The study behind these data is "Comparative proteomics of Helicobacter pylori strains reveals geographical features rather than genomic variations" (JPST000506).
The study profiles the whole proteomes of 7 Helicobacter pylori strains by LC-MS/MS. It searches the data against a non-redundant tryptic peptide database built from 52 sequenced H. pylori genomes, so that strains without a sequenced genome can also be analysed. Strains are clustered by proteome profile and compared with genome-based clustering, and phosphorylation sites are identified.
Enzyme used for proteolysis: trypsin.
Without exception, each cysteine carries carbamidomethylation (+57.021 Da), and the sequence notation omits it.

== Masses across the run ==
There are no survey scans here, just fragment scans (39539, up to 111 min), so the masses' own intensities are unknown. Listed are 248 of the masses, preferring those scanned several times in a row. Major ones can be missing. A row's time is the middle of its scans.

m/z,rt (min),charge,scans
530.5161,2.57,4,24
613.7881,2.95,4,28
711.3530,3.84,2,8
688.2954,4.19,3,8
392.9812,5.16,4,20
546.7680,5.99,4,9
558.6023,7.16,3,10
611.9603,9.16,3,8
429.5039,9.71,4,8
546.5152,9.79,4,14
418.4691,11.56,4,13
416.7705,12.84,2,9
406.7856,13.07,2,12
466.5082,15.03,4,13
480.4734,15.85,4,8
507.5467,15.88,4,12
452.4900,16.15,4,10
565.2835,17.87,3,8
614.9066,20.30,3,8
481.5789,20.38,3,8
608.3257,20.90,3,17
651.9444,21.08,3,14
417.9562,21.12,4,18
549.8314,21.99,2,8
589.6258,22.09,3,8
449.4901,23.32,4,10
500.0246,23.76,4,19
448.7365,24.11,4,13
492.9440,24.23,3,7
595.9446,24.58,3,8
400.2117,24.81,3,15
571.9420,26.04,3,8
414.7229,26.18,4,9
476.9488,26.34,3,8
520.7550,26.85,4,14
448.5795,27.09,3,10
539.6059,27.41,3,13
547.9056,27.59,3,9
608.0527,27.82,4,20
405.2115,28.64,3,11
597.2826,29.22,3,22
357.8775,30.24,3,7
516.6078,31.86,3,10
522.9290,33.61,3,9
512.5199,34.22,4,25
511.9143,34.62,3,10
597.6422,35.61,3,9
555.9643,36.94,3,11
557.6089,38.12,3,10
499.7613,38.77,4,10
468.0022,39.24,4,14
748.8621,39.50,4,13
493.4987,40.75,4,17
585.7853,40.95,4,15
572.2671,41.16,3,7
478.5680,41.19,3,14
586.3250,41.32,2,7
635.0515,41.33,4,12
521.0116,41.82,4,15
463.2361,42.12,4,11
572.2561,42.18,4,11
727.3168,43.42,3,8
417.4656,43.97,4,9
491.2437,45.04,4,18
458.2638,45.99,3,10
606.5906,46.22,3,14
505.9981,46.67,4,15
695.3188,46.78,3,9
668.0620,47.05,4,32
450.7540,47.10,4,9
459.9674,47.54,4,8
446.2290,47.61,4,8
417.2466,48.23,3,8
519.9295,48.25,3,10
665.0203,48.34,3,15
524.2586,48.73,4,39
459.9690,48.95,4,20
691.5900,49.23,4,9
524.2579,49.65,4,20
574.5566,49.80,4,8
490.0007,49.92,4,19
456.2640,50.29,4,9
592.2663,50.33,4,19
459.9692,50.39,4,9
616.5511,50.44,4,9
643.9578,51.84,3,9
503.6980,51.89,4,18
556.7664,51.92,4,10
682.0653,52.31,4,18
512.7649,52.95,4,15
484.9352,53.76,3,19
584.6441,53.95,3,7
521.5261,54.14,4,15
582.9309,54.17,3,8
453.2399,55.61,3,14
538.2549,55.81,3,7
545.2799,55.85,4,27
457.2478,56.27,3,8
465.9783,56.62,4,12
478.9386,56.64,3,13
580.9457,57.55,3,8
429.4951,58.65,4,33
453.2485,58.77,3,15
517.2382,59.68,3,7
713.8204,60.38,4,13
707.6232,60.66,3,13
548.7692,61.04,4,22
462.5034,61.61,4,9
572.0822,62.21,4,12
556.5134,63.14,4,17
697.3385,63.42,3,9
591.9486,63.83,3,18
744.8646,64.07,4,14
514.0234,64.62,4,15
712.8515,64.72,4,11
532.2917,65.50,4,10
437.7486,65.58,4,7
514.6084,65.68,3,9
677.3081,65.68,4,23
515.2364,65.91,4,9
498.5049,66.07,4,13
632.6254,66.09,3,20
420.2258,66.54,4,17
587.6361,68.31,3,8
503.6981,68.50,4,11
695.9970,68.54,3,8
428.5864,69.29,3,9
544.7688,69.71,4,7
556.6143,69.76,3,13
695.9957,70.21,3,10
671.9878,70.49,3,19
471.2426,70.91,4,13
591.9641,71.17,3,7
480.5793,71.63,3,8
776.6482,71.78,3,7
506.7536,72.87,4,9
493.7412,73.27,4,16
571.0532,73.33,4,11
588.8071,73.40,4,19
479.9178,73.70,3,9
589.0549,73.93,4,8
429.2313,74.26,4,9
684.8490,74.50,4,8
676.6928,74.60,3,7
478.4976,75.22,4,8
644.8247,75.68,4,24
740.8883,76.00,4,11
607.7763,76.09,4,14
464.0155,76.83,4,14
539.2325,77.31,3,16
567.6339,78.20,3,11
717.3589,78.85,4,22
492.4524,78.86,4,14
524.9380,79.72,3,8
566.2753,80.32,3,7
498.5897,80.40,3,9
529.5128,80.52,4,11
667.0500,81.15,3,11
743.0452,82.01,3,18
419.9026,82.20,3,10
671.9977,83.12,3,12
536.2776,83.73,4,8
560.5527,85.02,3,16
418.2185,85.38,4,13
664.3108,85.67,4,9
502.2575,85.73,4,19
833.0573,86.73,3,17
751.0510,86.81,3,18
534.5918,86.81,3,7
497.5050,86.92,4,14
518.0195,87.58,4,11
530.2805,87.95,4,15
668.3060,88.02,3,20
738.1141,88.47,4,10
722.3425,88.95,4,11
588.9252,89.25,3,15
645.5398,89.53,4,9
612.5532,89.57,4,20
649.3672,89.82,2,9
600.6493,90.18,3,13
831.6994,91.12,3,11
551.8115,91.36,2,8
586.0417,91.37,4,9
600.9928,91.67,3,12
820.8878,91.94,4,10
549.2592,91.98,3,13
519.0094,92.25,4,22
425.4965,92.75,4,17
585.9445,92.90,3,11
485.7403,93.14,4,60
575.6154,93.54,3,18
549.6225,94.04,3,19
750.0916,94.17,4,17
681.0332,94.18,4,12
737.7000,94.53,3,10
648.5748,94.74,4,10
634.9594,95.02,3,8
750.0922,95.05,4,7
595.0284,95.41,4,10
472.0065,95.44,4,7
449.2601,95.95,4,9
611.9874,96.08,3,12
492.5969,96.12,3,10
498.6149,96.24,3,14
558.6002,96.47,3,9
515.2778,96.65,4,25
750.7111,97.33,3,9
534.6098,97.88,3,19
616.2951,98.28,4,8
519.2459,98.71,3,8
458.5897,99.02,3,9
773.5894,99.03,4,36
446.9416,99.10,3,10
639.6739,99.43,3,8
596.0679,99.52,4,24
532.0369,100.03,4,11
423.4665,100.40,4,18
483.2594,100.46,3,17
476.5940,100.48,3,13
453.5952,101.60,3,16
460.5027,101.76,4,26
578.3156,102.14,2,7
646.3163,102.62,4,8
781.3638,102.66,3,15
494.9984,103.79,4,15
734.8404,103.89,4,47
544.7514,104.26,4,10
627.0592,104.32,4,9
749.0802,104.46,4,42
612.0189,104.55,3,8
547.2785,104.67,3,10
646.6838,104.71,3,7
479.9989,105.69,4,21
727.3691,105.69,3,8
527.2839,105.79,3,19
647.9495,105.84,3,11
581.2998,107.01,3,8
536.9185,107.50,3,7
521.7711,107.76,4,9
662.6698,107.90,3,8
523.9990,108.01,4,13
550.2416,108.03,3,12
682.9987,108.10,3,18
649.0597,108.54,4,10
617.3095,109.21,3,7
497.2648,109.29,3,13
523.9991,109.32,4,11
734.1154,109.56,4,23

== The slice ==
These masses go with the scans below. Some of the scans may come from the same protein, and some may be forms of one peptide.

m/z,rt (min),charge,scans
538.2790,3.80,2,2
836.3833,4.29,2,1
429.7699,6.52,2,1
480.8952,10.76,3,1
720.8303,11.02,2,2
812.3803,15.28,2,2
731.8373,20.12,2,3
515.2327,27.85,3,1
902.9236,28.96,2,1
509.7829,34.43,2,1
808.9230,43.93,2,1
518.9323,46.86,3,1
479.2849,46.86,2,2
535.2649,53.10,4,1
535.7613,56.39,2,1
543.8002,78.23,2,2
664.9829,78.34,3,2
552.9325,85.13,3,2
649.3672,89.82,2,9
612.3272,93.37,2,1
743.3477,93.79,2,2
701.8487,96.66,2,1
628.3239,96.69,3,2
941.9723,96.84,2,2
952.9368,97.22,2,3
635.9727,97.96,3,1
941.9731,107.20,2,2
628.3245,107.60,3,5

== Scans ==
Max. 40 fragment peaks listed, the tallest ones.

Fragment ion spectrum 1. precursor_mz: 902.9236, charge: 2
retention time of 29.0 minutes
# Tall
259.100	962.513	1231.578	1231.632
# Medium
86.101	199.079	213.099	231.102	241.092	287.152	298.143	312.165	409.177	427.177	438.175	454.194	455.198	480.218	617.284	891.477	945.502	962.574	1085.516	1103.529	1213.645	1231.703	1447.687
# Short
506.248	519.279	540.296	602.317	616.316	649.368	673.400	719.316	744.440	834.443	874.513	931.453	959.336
Shortlist: {"EEVSEPGDANIFRVDK": "probable"}
Source protein: Transcriptional regulatory protein ArsR (arsR, O24973)
Peak annotations:
a2 231.102
b2 259.100
b4-H2O 427.177
y11^2+ 616.316
y7 891.477
y8-NH3 945.502
y8 962.513
y11-H2O 1213.645
y11 1231.632
y13 1447.687

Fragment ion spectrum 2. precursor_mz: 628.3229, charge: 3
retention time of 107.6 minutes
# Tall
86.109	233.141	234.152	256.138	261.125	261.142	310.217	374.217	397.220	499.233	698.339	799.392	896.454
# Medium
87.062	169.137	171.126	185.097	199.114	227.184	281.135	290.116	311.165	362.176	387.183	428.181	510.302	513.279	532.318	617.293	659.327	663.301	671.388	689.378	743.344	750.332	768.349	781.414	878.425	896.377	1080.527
Shortlist: {"M(+15.99)LILTTPSNPTGMLYSK": "possible", "M(+15.99)LILTTPSNPTGMIYSK": "possible"}
The sequence fits with Ile and with Leu.
Source protein: Aminotransferase (aspB, A0A238GV96)
Peak annotations for the leading candidate:
internal PS 185.097
y3^2+ 199.114
a2 233.141
y2 234.152
b2 261.125
internal TGM 290.116
b3-CH4SO 310.217
b3 374.217
y3 397.220
y4 510.302
b6-H2O 671.388
b6 689.378
y6 698.339
y7-H2O 781.414
y7 799.392
y8-H2O 878.425
y8 896.454
y10-NH3 1080.527

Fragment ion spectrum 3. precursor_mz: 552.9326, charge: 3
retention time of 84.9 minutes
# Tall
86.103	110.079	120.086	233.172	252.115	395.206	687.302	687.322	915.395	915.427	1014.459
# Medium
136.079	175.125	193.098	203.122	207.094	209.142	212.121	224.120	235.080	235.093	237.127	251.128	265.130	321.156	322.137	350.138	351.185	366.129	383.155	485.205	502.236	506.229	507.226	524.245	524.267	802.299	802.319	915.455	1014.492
Shortlist: {"IFMNHVLDYEGYR": "confident"}
Source protein: Cytochrome c biogenesis protein CcsA (ccsA, A0ABD7CCV1)
Peak annotations:
y1 175.125
a2 233.172
y2-NH3 321.156
internal YEG 350.138
internal MNH 383.155
y3 395.206
b4 506.229
y4-NH3 507.226
y4 524.245
y5 687.302
y6 802.319
y7 915.427
y8 1014.492

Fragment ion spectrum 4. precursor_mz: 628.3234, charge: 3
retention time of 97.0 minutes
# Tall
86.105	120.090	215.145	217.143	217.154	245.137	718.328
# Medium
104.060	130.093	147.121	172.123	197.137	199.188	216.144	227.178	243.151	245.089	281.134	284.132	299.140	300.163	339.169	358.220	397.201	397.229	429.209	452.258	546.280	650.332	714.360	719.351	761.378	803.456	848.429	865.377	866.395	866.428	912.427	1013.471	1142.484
Shortlist: {"MLILTTPSNPTGM(+15.99)LYSK": "possible", "MLILTTPSNPTGM(+15.99)IYSK": "possible"}
The sequence fits with Ile and with Leu.
Source protein: Aminotransferase (aspB, A0A238GV96)
Peak annotations for the leading candidate:
y2-H2O 216.144
a2 217.143
b2 245.137
internal PSN 299.140
internal TTP 300.163
b3 358.220
y3 397.201
y6 714.360
y8 912.427

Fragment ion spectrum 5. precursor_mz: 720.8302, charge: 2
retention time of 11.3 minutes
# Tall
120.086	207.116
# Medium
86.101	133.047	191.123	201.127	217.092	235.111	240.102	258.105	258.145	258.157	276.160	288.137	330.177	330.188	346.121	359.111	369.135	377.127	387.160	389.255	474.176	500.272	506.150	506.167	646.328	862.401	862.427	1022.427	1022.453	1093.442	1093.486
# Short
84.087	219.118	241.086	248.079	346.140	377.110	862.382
Shortlist: {"LSFACSEEQIEK": "confident"}
Source protein: Aminotransferase (aspB, A0A238GV96)
Peak annotations:
imm. L/I 86.101
imm. C(cam) 133.047
b2 201.127
y2-H2O 258.145
y2 276.160
b3-H2O 330.177
internal EEQ 387.160
y3 389.255
y4-NH3 500.272
internal CSEE 506.167
y5 646.328
y7 862.427
y8 1022.453
y9 1093.486

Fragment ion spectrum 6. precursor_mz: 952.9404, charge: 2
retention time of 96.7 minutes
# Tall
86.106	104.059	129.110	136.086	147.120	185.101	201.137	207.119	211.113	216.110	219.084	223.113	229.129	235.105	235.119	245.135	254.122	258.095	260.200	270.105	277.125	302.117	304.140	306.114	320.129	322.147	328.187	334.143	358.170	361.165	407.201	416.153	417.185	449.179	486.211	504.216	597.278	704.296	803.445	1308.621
Shortlist: {"YAGSMSPSSYASEVEVLK": "possible"}
Source protein: Cytochrome c biogenesis protein CcsA (ccsA, A0ABD7CCV1), if the peptide is right
Peak annotations:
a2 207.119
b2 235.105
y2 260.200
b4-H2O 361.165
y7 803.445
y12 1308.621

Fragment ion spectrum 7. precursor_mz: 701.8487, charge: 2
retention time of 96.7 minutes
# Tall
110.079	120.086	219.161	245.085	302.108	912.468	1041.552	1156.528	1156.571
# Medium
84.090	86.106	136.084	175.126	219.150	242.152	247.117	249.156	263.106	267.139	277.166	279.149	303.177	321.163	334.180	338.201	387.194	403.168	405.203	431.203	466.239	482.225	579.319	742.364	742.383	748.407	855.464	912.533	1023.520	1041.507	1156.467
Shortlist: {"VFDEGIYLQYR": "possible", "VFDEGLYLQYR": "possible"}
The sequence fits with Ile and with Leu.
Source protein: Uncharacterized protein (HGK51_04235, A0ABD7CCE2)
Peak annotations for the leading candidate:
y1 175.126
a2 219.150
y2-NH3 321.163
a3 334.180
y3 466.239
y4 579.319
y5 742.383
y6 855.464
y7 912.468
y8-H2O 1023.520
y8 1041.552
y9 1156.571

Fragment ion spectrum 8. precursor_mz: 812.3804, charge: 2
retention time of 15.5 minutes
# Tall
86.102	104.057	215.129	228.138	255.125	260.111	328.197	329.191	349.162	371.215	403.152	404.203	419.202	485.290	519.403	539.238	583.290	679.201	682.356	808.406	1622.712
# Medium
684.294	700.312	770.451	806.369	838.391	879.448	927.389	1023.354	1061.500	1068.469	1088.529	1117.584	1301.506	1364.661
Shortlist: {"MQEELNAYQQEIK": "probable"}
Source protein: Uncharacterized protein (HGK51_04235, A0ABD7CCE2)
Peak annotations:
a1 104.057
b2 260.111
y3-H2O 371.215
y6 808.406
y7 879.448
y11 1364.661

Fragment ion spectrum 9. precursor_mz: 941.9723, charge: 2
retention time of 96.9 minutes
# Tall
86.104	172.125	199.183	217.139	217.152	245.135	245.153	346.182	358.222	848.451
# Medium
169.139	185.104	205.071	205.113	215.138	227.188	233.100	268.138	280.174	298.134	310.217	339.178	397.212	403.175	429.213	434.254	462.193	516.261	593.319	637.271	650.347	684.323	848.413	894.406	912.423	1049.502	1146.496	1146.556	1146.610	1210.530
Shortlist: {"MLILTTPSNPTGM(+15.99)LYSK": "possible", "MLILTTPSNPTGM(+15.99)IYSK": "possible"}
The sequence fits with Ile and with Leu.
Source protein: Aminotransferase (aspB, A0A238GV96)
Peak annotations for the leading candidate:
a2 217.139
b2 245.135
b3 358.222
y3 397.212
internal PTGM(+15.99) 403.175
internal PTGM(+15.99)L 516.261
y6-CH4SO 650.347
y8-CH4SO 848.451
y8 912.423

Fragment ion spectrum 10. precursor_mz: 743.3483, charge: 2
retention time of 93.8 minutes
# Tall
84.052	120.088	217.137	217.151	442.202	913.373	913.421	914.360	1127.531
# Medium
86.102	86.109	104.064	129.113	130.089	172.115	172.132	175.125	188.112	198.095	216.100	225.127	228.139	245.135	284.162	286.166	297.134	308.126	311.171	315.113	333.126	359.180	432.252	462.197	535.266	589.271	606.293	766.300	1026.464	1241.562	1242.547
Shortlist: {"MINTIFCATMQR": "confident"}
Source protein: Fis family transcriptional regulator (B0X56_05545, A0ABD6QWN7)
Peak annotations:
imm. R 129.113
y1 175.125
a2 217.137
b2 245.135
internal CAT-H2O 315.113
internal CAT 333.126
b3 359.180
b4-H2O 442.202
y4 535.266
y5-NH3 589.271
y5 606.293
y7 913.421
y8 1026.464
y9 1127.531
y10 1241.562
y10 M+1 1242.547

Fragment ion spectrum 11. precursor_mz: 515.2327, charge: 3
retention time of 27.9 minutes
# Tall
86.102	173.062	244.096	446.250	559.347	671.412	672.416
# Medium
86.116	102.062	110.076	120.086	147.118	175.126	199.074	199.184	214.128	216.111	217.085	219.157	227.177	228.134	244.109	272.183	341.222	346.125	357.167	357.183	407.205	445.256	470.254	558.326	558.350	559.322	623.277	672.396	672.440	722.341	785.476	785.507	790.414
Shortlist: {"GEFVSCAAVSEEMK": "probable"}
Source protein: Aminotransferase (aspB, A0A238GV96)
Peak annotations:
y1 147.118
y3 407.205
y5 623.277
y6 722.341
Probably co-isolated: DGAILINVGR (2+, m/z 514.30): b3 244.096, b4 357.183, y4 445.256, b5 470.254, y6 671.412

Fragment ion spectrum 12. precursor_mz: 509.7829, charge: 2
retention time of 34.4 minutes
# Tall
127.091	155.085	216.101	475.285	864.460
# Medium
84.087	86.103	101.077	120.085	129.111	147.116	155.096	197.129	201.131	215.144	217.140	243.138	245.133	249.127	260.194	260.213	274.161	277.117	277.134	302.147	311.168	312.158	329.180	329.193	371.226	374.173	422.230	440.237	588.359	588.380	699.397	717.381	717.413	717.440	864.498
Shortlist: {"GPFEISQIK": "confident"}
Source protein: tRNA U34 carboxymethyltransferase (cmoB, Q9ZKH1)
Peak annotations:
a2 127.091
y1 147.116
b2 155.085
y2 260.194
a3 274.161
b3 302.147
internal ISQ-H2O 311.168
internal ISQ 329.180
y3-NH3 371.226
internal PFE 374.173
y4 475.285
y5 588.380
y6-H2O 699.397
y6 717.413
y7 864.498

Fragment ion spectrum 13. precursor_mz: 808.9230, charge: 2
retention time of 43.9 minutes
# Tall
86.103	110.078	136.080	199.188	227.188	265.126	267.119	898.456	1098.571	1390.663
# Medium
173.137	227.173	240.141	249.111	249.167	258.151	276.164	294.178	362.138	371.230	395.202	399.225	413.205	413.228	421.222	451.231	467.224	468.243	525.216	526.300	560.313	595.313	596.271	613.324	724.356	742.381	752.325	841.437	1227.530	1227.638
Shortlist: {"IIYESLGVESLHEK": "confident"}
Source protein: a variant or close relative of tRNA U34 carboxymethyltransferase (cmoB, Q9ZKH1)
Peak annotations:
a2 199.188
b2 227.173
y2-H2O 258.151
y2 276.164
y3-H2O 395.202
internal LGVE 399.225
y3 413.205
y7^2+ 421.222
internal ESLH 467.224
y4 526.300
y5-H2O 595.313
y5 613.324
y6-H2O 724.356
y6 742.381
y7 841.437
y8 898.456
y10 1098.571
y11 1227.638
y12 1390.663

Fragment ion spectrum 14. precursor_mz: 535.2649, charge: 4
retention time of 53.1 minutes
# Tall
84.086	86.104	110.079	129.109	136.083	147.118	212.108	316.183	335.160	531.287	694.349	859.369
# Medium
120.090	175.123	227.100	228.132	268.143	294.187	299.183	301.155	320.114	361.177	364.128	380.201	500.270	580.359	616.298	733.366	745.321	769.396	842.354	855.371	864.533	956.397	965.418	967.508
Shortlist: unassigned

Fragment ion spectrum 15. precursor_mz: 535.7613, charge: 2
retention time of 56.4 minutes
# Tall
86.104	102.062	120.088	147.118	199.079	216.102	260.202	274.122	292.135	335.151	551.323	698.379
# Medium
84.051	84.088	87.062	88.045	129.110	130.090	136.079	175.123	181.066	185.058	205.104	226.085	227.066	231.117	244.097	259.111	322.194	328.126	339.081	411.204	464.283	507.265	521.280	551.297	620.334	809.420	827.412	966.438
Shortlist: {"NEEFSGFLK": "confident"}
Source protein: COG2958 family protein (HG562_02680, A0AAE7TSC9)
Peak annotations:
y1-NH3 130.090
y1 147.118
a2 216.102
b2-H2O 226.085
b2-NH3 227.066
b2 244.097
y2 260.202
internal FSG-H2O 274.122
internal FSG 292.135
y4 464.283
y5 551.323
y6 698.379
y7-H2O 809.420
y7 827.412

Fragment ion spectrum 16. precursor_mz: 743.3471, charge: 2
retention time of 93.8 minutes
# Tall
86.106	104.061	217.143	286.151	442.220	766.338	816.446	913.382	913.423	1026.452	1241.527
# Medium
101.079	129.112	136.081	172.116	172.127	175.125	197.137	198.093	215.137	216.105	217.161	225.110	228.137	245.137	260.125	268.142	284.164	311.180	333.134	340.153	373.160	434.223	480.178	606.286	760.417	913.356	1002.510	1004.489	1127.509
The same precursor as scan 10 and at about the same time. Recurring here: scan 10's b2, y1, y5, y8 and y9.
Shortlist: {"MINTIFCATMQR": "confident"}
Source protein: Fis family transcriptional regulator (B0X56_05545, A0ABD6QWN7)
Peak annotations:
imm. R 129.112
y1 175.125
a2 217.143
b2 245.137
y2-NH3 286.151
y3 434.223
b4-H2O 442.220
y5 606.286
y6 766.338
y7 913.382
y8 1026.452
y9 1127.509
y10 1241.527

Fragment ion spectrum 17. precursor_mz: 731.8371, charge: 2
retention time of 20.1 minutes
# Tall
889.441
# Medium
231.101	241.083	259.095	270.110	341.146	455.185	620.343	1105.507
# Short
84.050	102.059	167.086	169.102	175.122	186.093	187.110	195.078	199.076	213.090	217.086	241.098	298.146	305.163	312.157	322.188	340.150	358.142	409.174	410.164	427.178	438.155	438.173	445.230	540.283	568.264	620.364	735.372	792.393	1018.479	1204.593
Against scan 1, this peptide measures about 342.17 Da lighter. Recurring here: scan 1's b2. Shifted by that mass, divided by the ion's charge: scan 1's y8 to 620.343 (y5 here), y11 to 889.441 (y8 here), y11^2+ to 445.230 (y8^2+ here), y13 to 1105.507 (y10 here).
Shortlist: {"EEVSEPGDANIFR": "confident"}
Source protein: Transcriptional regulatory protein ArsR (arsR, O24973)
Peak annotations:
y1 175.122
internal VS 187.110
a2 231.101
b2-H2O 241.083
b2 259.095
internal PGD 270.110
y2-NH3 305.163
y2 322.188
b3-H2O 340.150
internal PGDA 341.146
b4-H2O 427.178
y8^2+ 445.230
internal PGDAN 455.185
internal PGDANI 568.264
y5 620.343
y6 735.372
y7 792.393
y8 889.441
y9 1018.479
y10 1105.507
y11 1204.593

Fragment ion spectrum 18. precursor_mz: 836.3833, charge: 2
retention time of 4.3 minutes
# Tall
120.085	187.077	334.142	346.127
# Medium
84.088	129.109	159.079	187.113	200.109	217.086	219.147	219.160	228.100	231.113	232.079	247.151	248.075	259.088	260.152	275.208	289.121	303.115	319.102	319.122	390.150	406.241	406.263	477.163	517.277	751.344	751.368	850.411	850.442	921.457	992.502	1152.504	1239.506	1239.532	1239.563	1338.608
Shortlist: {"GEFVSCAAVSEEMKK": "confident"}
Source protein: Aminotransferase (aspB, A0A238GV96)
Peak annotations:
a2 159.079
b2 187.077
y2 275.208
internal CAA 303.115
internal SCA 319.102
b3 334.142
internal SEE 346.127
y3 406.241
internal SEEM 477.163
y4-H2O 517.277
y6 751.368
y7 850.442
y8 921.457
y9 992.502
y10 1152.504
y11 1239.563
y12 1338.608

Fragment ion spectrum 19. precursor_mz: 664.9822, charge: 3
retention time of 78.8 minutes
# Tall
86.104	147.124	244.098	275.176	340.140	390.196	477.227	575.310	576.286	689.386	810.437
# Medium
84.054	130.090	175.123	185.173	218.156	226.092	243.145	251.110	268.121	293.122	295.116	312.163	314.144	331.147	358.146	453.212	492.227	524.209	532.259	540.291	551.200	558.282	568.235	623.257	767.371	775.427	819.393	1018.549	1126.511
Shortlist: {"ENNLDYEPSEILVSN(+0.98)GAK": "confident"}
Source protein: Aminotransferase (aspB, A0A238GV96)
Peak annotations:
y1-NH3 130.090
y2 218.156
b2-H2O 226.092
b2 244.098
y3 275.176
b3-H2O 340.140
b3 358.146
y4 390.196
b4-H2O 453.212
y5 477.227
y11^2+ 558.282
b5-H2O 568.235
y6 576.286
y7 689.386
y10 1018.549

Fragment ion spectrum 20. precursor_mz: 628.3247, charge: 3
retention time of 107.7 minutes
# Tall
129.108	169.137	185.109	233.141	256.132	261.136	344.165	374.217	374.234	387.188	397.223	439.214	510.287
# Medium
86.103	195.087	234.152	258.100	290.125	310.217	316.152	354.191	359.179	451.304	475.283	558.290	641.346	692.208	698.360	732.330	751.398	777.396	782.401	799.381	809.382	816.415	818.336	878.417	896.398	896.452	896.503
Shortlist: {"M(+15.99)LILTTPSNPTGMLYSK": "possible", "M(+15.99)LILTTPSNPTGMIYSK": "possible"}
The sequence fits with Ile and with Leu.
Source protein: Aminotransferase (aspB, A0A238GV96)
Peak annotations for the leading candidate:
a2 233.141
y2 234.152
internal PTG 256.132
b2 261.136
internal TGM 290.125
b3-CH4SO 310.217
b3 374.217
internal TTPS 387.188
y3 397.223
y4 510.287
y5 641.346
y6 698.360
y7-NH3 782.401
y7 799.381
y8-H2O 878.417
y8 896.452

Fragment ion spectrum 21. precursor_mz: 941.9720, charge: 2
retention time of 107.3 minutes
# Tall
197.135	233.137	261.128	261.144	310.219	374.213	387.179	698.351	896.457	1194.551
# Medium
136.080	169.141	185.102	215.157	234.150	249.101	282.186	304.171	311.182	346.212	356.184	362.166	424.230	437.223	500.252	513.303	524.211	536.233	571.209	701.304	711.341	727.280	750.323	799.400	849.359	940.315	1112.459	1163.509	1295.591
Shortlist: {"M(+15.99)LILTTPSNPTGMLYSK": "possible", "M(+15.99)LILTTPSNPTGMIYSK": "possible"}
The sequence fits with Ile and with Leu.
Source protein: Aminotransferase (aspB, A0A238GV96)
Peak annotations for the leading candidate:
a2 233.137
y2 234.150
b2 261.128
a3 346.212
b3 374.213
internal PTGML 500.252
y6 698.351
y7 799.400
y8 896.457
y11 1194.551
y12 1295.591

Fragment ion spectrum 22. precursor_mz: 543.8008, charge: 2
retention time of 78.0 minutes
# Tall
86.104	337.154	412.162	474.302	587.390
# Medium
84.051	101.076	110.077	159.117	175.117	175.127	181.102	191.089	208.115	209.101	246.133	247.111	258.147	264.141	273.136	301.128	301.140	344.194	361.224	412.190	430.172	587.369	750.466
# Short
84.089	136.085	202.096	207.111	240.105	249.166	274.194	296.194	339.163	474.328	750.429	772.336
Shortlist: {"(-17.03)-QPQYIISVR": "confident"}
Source protein: Transcriptional regulatory protein ArsR (arsR, O24973)
Peak annotations:
y1 175.117
a2 181.102
b2-H2O 191.089
b2 209.101
y2 274.194
b3 337.154
y3-NH3 344.194
y3 361.224
y4 474.302
y5 587.390
y6 750.466

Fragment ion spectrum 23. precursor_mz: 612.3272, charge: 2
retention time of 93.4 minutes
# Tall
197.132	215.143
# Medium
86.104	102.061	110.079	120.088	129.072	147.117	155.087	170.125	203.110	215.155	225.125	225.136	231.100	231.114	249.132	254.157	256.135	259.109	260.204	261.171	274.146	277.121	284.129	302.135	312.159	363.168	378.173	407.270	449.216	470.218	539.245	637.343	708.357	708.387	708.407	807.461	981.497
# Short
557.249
Shortlist: {"EISSVATEFLK": "confident"}
Source protein: Cytochrome c biogenesis protein CcsA (ccsA, A0ABD7CCV1)
Peak annotations:
y1 147.117
a2 215.143
b2-H2O 225.125
y2 260.204
internal ATE-H2O 284.129
internal ATE 302.135
b3-H2O 312.159
y3 407.270
y5 637.343
y6 708.387
y7 807.461
y9 981.497

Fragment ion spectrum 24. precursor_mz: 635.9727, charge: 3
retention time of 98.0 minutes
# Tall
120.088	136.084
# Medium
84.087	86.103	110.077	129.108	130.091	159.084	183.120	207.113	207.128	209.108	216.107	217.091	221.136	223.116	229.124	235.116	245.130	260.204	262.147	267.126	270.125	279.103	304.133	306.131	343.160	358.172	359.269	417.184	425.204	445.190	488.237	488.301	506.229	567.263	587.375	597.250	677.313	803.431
Shortlist: {"YAGSMSPSSYASEVEVLK picked at isotope +1": "probable"}
Source protein: Cytochrome c biogenesis protein CcsA (ccsA, A0ABD7CCV1)
Peak annotations:
y1-NH3 130.091
a2 207.113
b2-H2O 217.091
b2 235.116
y2 260.204
y3 359.269
y4 488.301
internal PSSYA 506.229
y5 587.375
b6 597.250
y7 803.431

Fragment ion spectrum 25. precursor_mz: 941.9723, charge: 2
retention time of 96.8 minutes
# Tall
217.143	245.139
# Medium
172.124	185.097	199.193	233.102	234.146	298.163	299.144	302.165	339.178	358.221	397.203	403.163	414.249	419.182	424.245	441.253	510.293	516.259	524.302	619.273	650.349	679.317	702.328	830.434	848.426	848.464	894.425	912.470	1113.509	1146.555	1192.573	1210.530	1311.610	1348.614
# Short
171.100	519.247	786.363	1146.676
Shortlist: {"MLILTTPSNPTGM(+15.99)LYSK": "possible", "MLILTTPSNPTGM(+15.99)IYSK": "possible"}
The sequence fits with Ile and with Leu.
Source protein: Aminotransferase (aspB, A0A238GV96)
Peak annotations for the leading candidate:
a2 217.143
y2 234.146
b2 245.139
b3 358.221
y3 397.203
internal PTGM(+15.99) 403.163
y4 510.293
y6-CH4SO 650.349
internal PTGM(+15.99)LY 679.317
y8-H2O 894.425
y8 912.470
y10 1113.509
y11-H2O 1192.573
y11 1210.530
y12 1311.610

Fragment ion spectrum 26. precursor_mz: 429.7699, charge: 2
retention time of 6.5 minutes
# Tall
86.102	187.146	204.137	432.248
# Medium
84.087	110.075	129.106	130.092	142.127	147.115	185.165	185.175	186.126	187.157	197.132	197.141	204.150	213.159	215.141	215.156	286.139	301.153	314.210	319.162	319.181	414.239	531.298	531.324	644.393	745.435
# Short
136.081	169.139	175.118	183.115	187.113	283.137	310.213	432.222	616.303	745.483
Shortlist: {"ITLVLDGK": "confident"}
Source protein: a variant or close relative of AMIN domain-containing protein (F7218_00085, A0A7K1NY26)
Peak annotations:
y1-H2O 129.106
y1-NH3 130.092
y1 147.115
internal LV-CO 185.165
y2-H2O 186.126
y2-NH3 187.113
a2 187.146
b2-H2O 197.132
y2 204.137
internal LV 213.159
b2 215.141
internal LDG 286.139
y3-H2O 301.153
b3-H2O 310.213
internal TLV 314.210
y3 319.162
y4-H2O 414.239
y4 432.248
y5 531.324
y6 644.393
y7 745.435

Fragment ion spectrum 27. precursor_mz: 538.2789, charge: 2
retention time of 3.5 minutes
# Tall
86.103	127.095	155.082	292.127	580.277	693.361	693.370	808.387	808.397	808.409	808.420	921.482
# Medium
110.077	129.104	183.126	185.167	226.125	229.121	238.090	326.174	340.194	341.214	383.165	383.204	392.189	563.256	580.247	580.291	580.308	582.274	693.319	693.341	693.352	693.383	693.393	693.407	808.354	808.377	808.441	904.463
Shortlist: {"GPLDIYQNR": "confident"}
Source protein: AMIN domain-containing protein (F7218_00085, A0A7K1NY26)
Peak annotations:
b2 155.082
internal PLD 326.174
internal DIY 392.189
y4-NH3 563.256
y5 693.370
y6 808.397
y7-NH3 904.463
y7 921.482

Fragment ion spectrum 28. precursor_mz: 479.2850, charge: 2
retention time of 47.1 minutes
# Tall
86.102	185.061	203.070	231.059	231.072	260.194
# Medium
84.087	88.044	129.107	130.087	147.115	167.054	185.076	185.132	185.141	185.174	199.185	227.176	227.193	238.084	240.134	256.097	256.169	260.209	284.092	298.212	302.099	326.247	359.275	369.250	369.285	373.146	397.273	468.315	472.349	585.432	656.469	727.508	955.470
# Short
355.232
Shortlist: {"DDAAILVLK": "confident"}
Source protein: Cytochrome c biogenesis protein CcsA (ccsA, A0ABD7CCV1)
Peak annotations:
y1-NH3 130.087
y1 147.115
a2 203.070
b2 231.059
internal AAI 256.169
y2 260.194
b3-H2O 284.092
internal AIL 298.212
b3 302.099
internal ILV 326.247
y3 359.275
internal AAIL 369.250
b4 373.146
y4 472.349
y5 585.432
y6 656.469
y7 727.508

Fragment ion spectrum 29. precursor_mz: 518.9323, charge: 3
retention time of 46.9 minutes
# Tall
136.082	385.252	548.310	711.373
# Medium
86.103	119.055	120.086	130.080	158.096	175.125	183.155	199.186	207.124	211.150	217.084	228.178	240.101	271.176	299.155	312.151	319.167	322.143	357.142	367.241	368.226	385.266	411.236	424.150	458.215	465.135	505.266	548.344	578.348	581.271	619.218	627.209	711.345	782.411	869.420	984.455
Shortlist: {"ILSEQDSAYYPLR": "confident"}
Source protein: Fis family transcriptional regulator (B0X56_05545, A0ABD6QWN7)
Peak annotations:
y2-NH3 271.176
y3-H2O 367.241
y3-NH3 368.226
y3 385.252
internal LSEQ 458.215
y4 548.310
y5 711.373
y6 782.411
y8 984.455

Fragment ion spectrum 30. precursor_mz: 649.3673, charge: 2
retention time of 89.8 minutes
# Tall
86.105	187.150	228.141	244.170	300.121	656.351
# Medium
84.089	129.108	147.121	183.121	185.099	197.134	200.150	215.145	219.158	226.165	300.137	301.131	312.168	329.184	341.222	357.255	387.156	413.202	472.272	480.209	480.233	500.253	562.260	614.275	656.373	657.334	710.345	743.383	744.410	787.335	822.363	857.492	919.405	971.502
Shortlist: {"ITINLSPSDLPK": "confident"}
Source protein: Fis family transcriptional regulator (B0X56_05545, A0ABD6QWN7)
Peak annotations:
a2 187.150
b2-H2O 197.134
b2 215.145
y2 244.170
internal PSD 300.121
internal TIN 329.184
internal INL 341.222
y3 357.255
internal SPSD 387.156
internal PSDL 413.202
y4 472.272
y6 656.351
y7 743.383

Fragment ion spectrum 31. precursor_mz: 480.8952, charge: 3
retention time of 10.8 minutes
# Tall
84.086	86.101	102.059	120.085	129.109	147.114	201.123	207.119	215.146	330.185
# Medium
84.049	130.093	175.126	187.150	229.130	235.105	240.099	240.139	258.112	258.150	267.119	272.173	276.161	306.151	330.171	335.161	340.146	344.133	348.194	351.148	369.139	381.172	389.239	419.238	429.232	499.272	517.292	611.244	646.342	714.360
Same neutral mass as scan 5, at another charge. Recurring here: that scan's b2, y2 and y5.
Shortlist: {"LSFACSEEQIEK": "confident"}
Source protein: Aminotransferase (aspB, A0A238GV96)
Peak annotations:
y1 147.114
b2 201.123
y2-H2O 258.150
y2 276.161
internal SFA 306.151
b3-H2O 330.185
b3 348.194
y3 389.239
b4 419.238
y4-H2O 499.272
y4 517.292
y5 646.342

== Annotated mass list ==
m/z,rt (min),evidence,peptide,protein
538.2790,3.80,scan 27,GPLDIYQNR,AMIN domain-containing protein (A0A7K1NY26)
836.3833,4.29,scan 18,GEFVSCAAVSEEMKK,aspB
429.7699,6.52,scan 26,ITLVLDGK,a variant or close relative of AMIN domain-containing protein (A0A7K1NY26)
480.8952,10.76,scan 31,LSFACSEEQIEK,aspB
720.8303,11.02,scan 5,LSFACSEEQIEK,aspB
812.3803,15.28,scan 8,MQEELNAYQQEIK,Uncharacterized protein (A0ABD7CCE2)
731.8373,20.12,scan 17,EEVSEPGDANIFR,arsR
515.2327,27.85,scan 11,GEFVSCAAVSEEMK,aspB
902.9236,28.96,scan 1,EEVSEPGDANIFRVDK,arsR
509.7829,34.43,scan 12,GPFEISQIK,cmoB
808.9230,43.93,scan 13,IIYESLGVESLHEK,a variant or close relative of cmoB
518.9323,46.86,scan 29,ILSEQDSAYYPLR,Fis family transcriptional regulator (A0ABD6QWN7)
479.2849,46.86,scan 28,DDAAILVLK,ccsA
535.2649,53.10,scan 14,no label,-
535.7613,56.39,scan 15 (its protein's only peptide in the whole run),NEEFSGFLK,COG2958 family protein (A0AAE7TSC9) (rests on one peptide)
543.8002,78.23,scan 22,(-17.03)-QPQYIISVR,arsR
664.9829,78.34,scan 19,ENNLDYEPSEILVSN(+0.98)GAK,aspB
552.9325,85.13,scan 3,IFMNHVLDYEGYR,ccsA
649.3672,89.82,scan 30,ITINLSPSDLPK,Fis family transcriptional regulator (A0ABD6QWN7)
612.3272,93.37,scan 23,EISSVATEFLK,ccsA
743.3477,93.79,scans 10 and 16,MINTIFCATMQR,Fis family transcriptional regulator (A0ABD6QWN7)
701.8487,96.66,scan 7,VFDEGIYLQYR (I or L uncertain),Uncharacterized protein (A0ABD7CCE2)
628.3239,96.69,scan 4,MLILTTPSNPTGM(+15.99)LYSK (I or L uncertain),aspB
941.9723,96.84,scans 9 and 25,MLILTTPSNPTGM(+15.99)LYSK (I or L uncertain),aspB
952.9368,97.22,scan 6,YAGSMSPSSYASEVEVLK (uncertain),"ccsA, if the peptide is right"
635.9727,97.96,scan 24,YAGSMSPSSYASEVEVLK picked at isotope +1,ccsA
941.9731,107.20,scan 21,M(+15.99)LILTTPSNPTGMLYSK (I or L uncertain),aspB
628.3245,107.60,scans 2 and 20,M(+15.99)LILTTPSNPTGMLYSK (I or L uncertain),aspB

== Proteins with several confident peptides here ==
- Scans 1, 17 and 22: 3 peptides of Transcriptional regulatory protein ArsR (arsR, O24973). These scans cover residues 123-138 and 209-217 of its 225 residues.
- Scans 2, 4, 5, 9, 11, 18, 19, 20, 21, 25 and 31: 5 peptides of Aminotransferase (aspB, A0A238GV96). These scans cover residues 83-100, 166-182, 212-226 and 366-377 of its 390 residues.
- Scans 3, 23, 24 and 28: 4 peptides of Cytochrome c biogenesis protein CcsA (ccsA, A0ABD7CCV1). These scans cover residues 178-186, 243-260, 271-283 and 567-577 of its 936 residues. Scan 6 may belong here too.
- Scans 7 and 8: 2 peptides of Uncharacterized protein (HGK51_04235, A0ABD7CCE2). These scans cover residues 1-13 and 97-107 of its 153 residues.
- Scans 10, 16, 29 and 30: 3 peptides of Fis family transcriptional regulator (B0X56_05545, A0ABD6QWN7). These scans cover residues 1-12, 64-75 and 261-273 of its 506 residues.
- Scans 12 and 13: 2 peptides of tRNA U34 carboxymethyltransferase (cmoB, Q9ZKH1) or of its close relatives.
- Scans 26 and 27: 2 peptides of AMIN domain-containing protein (F7218_00085, A0A7K1NY26) or of its close relatives.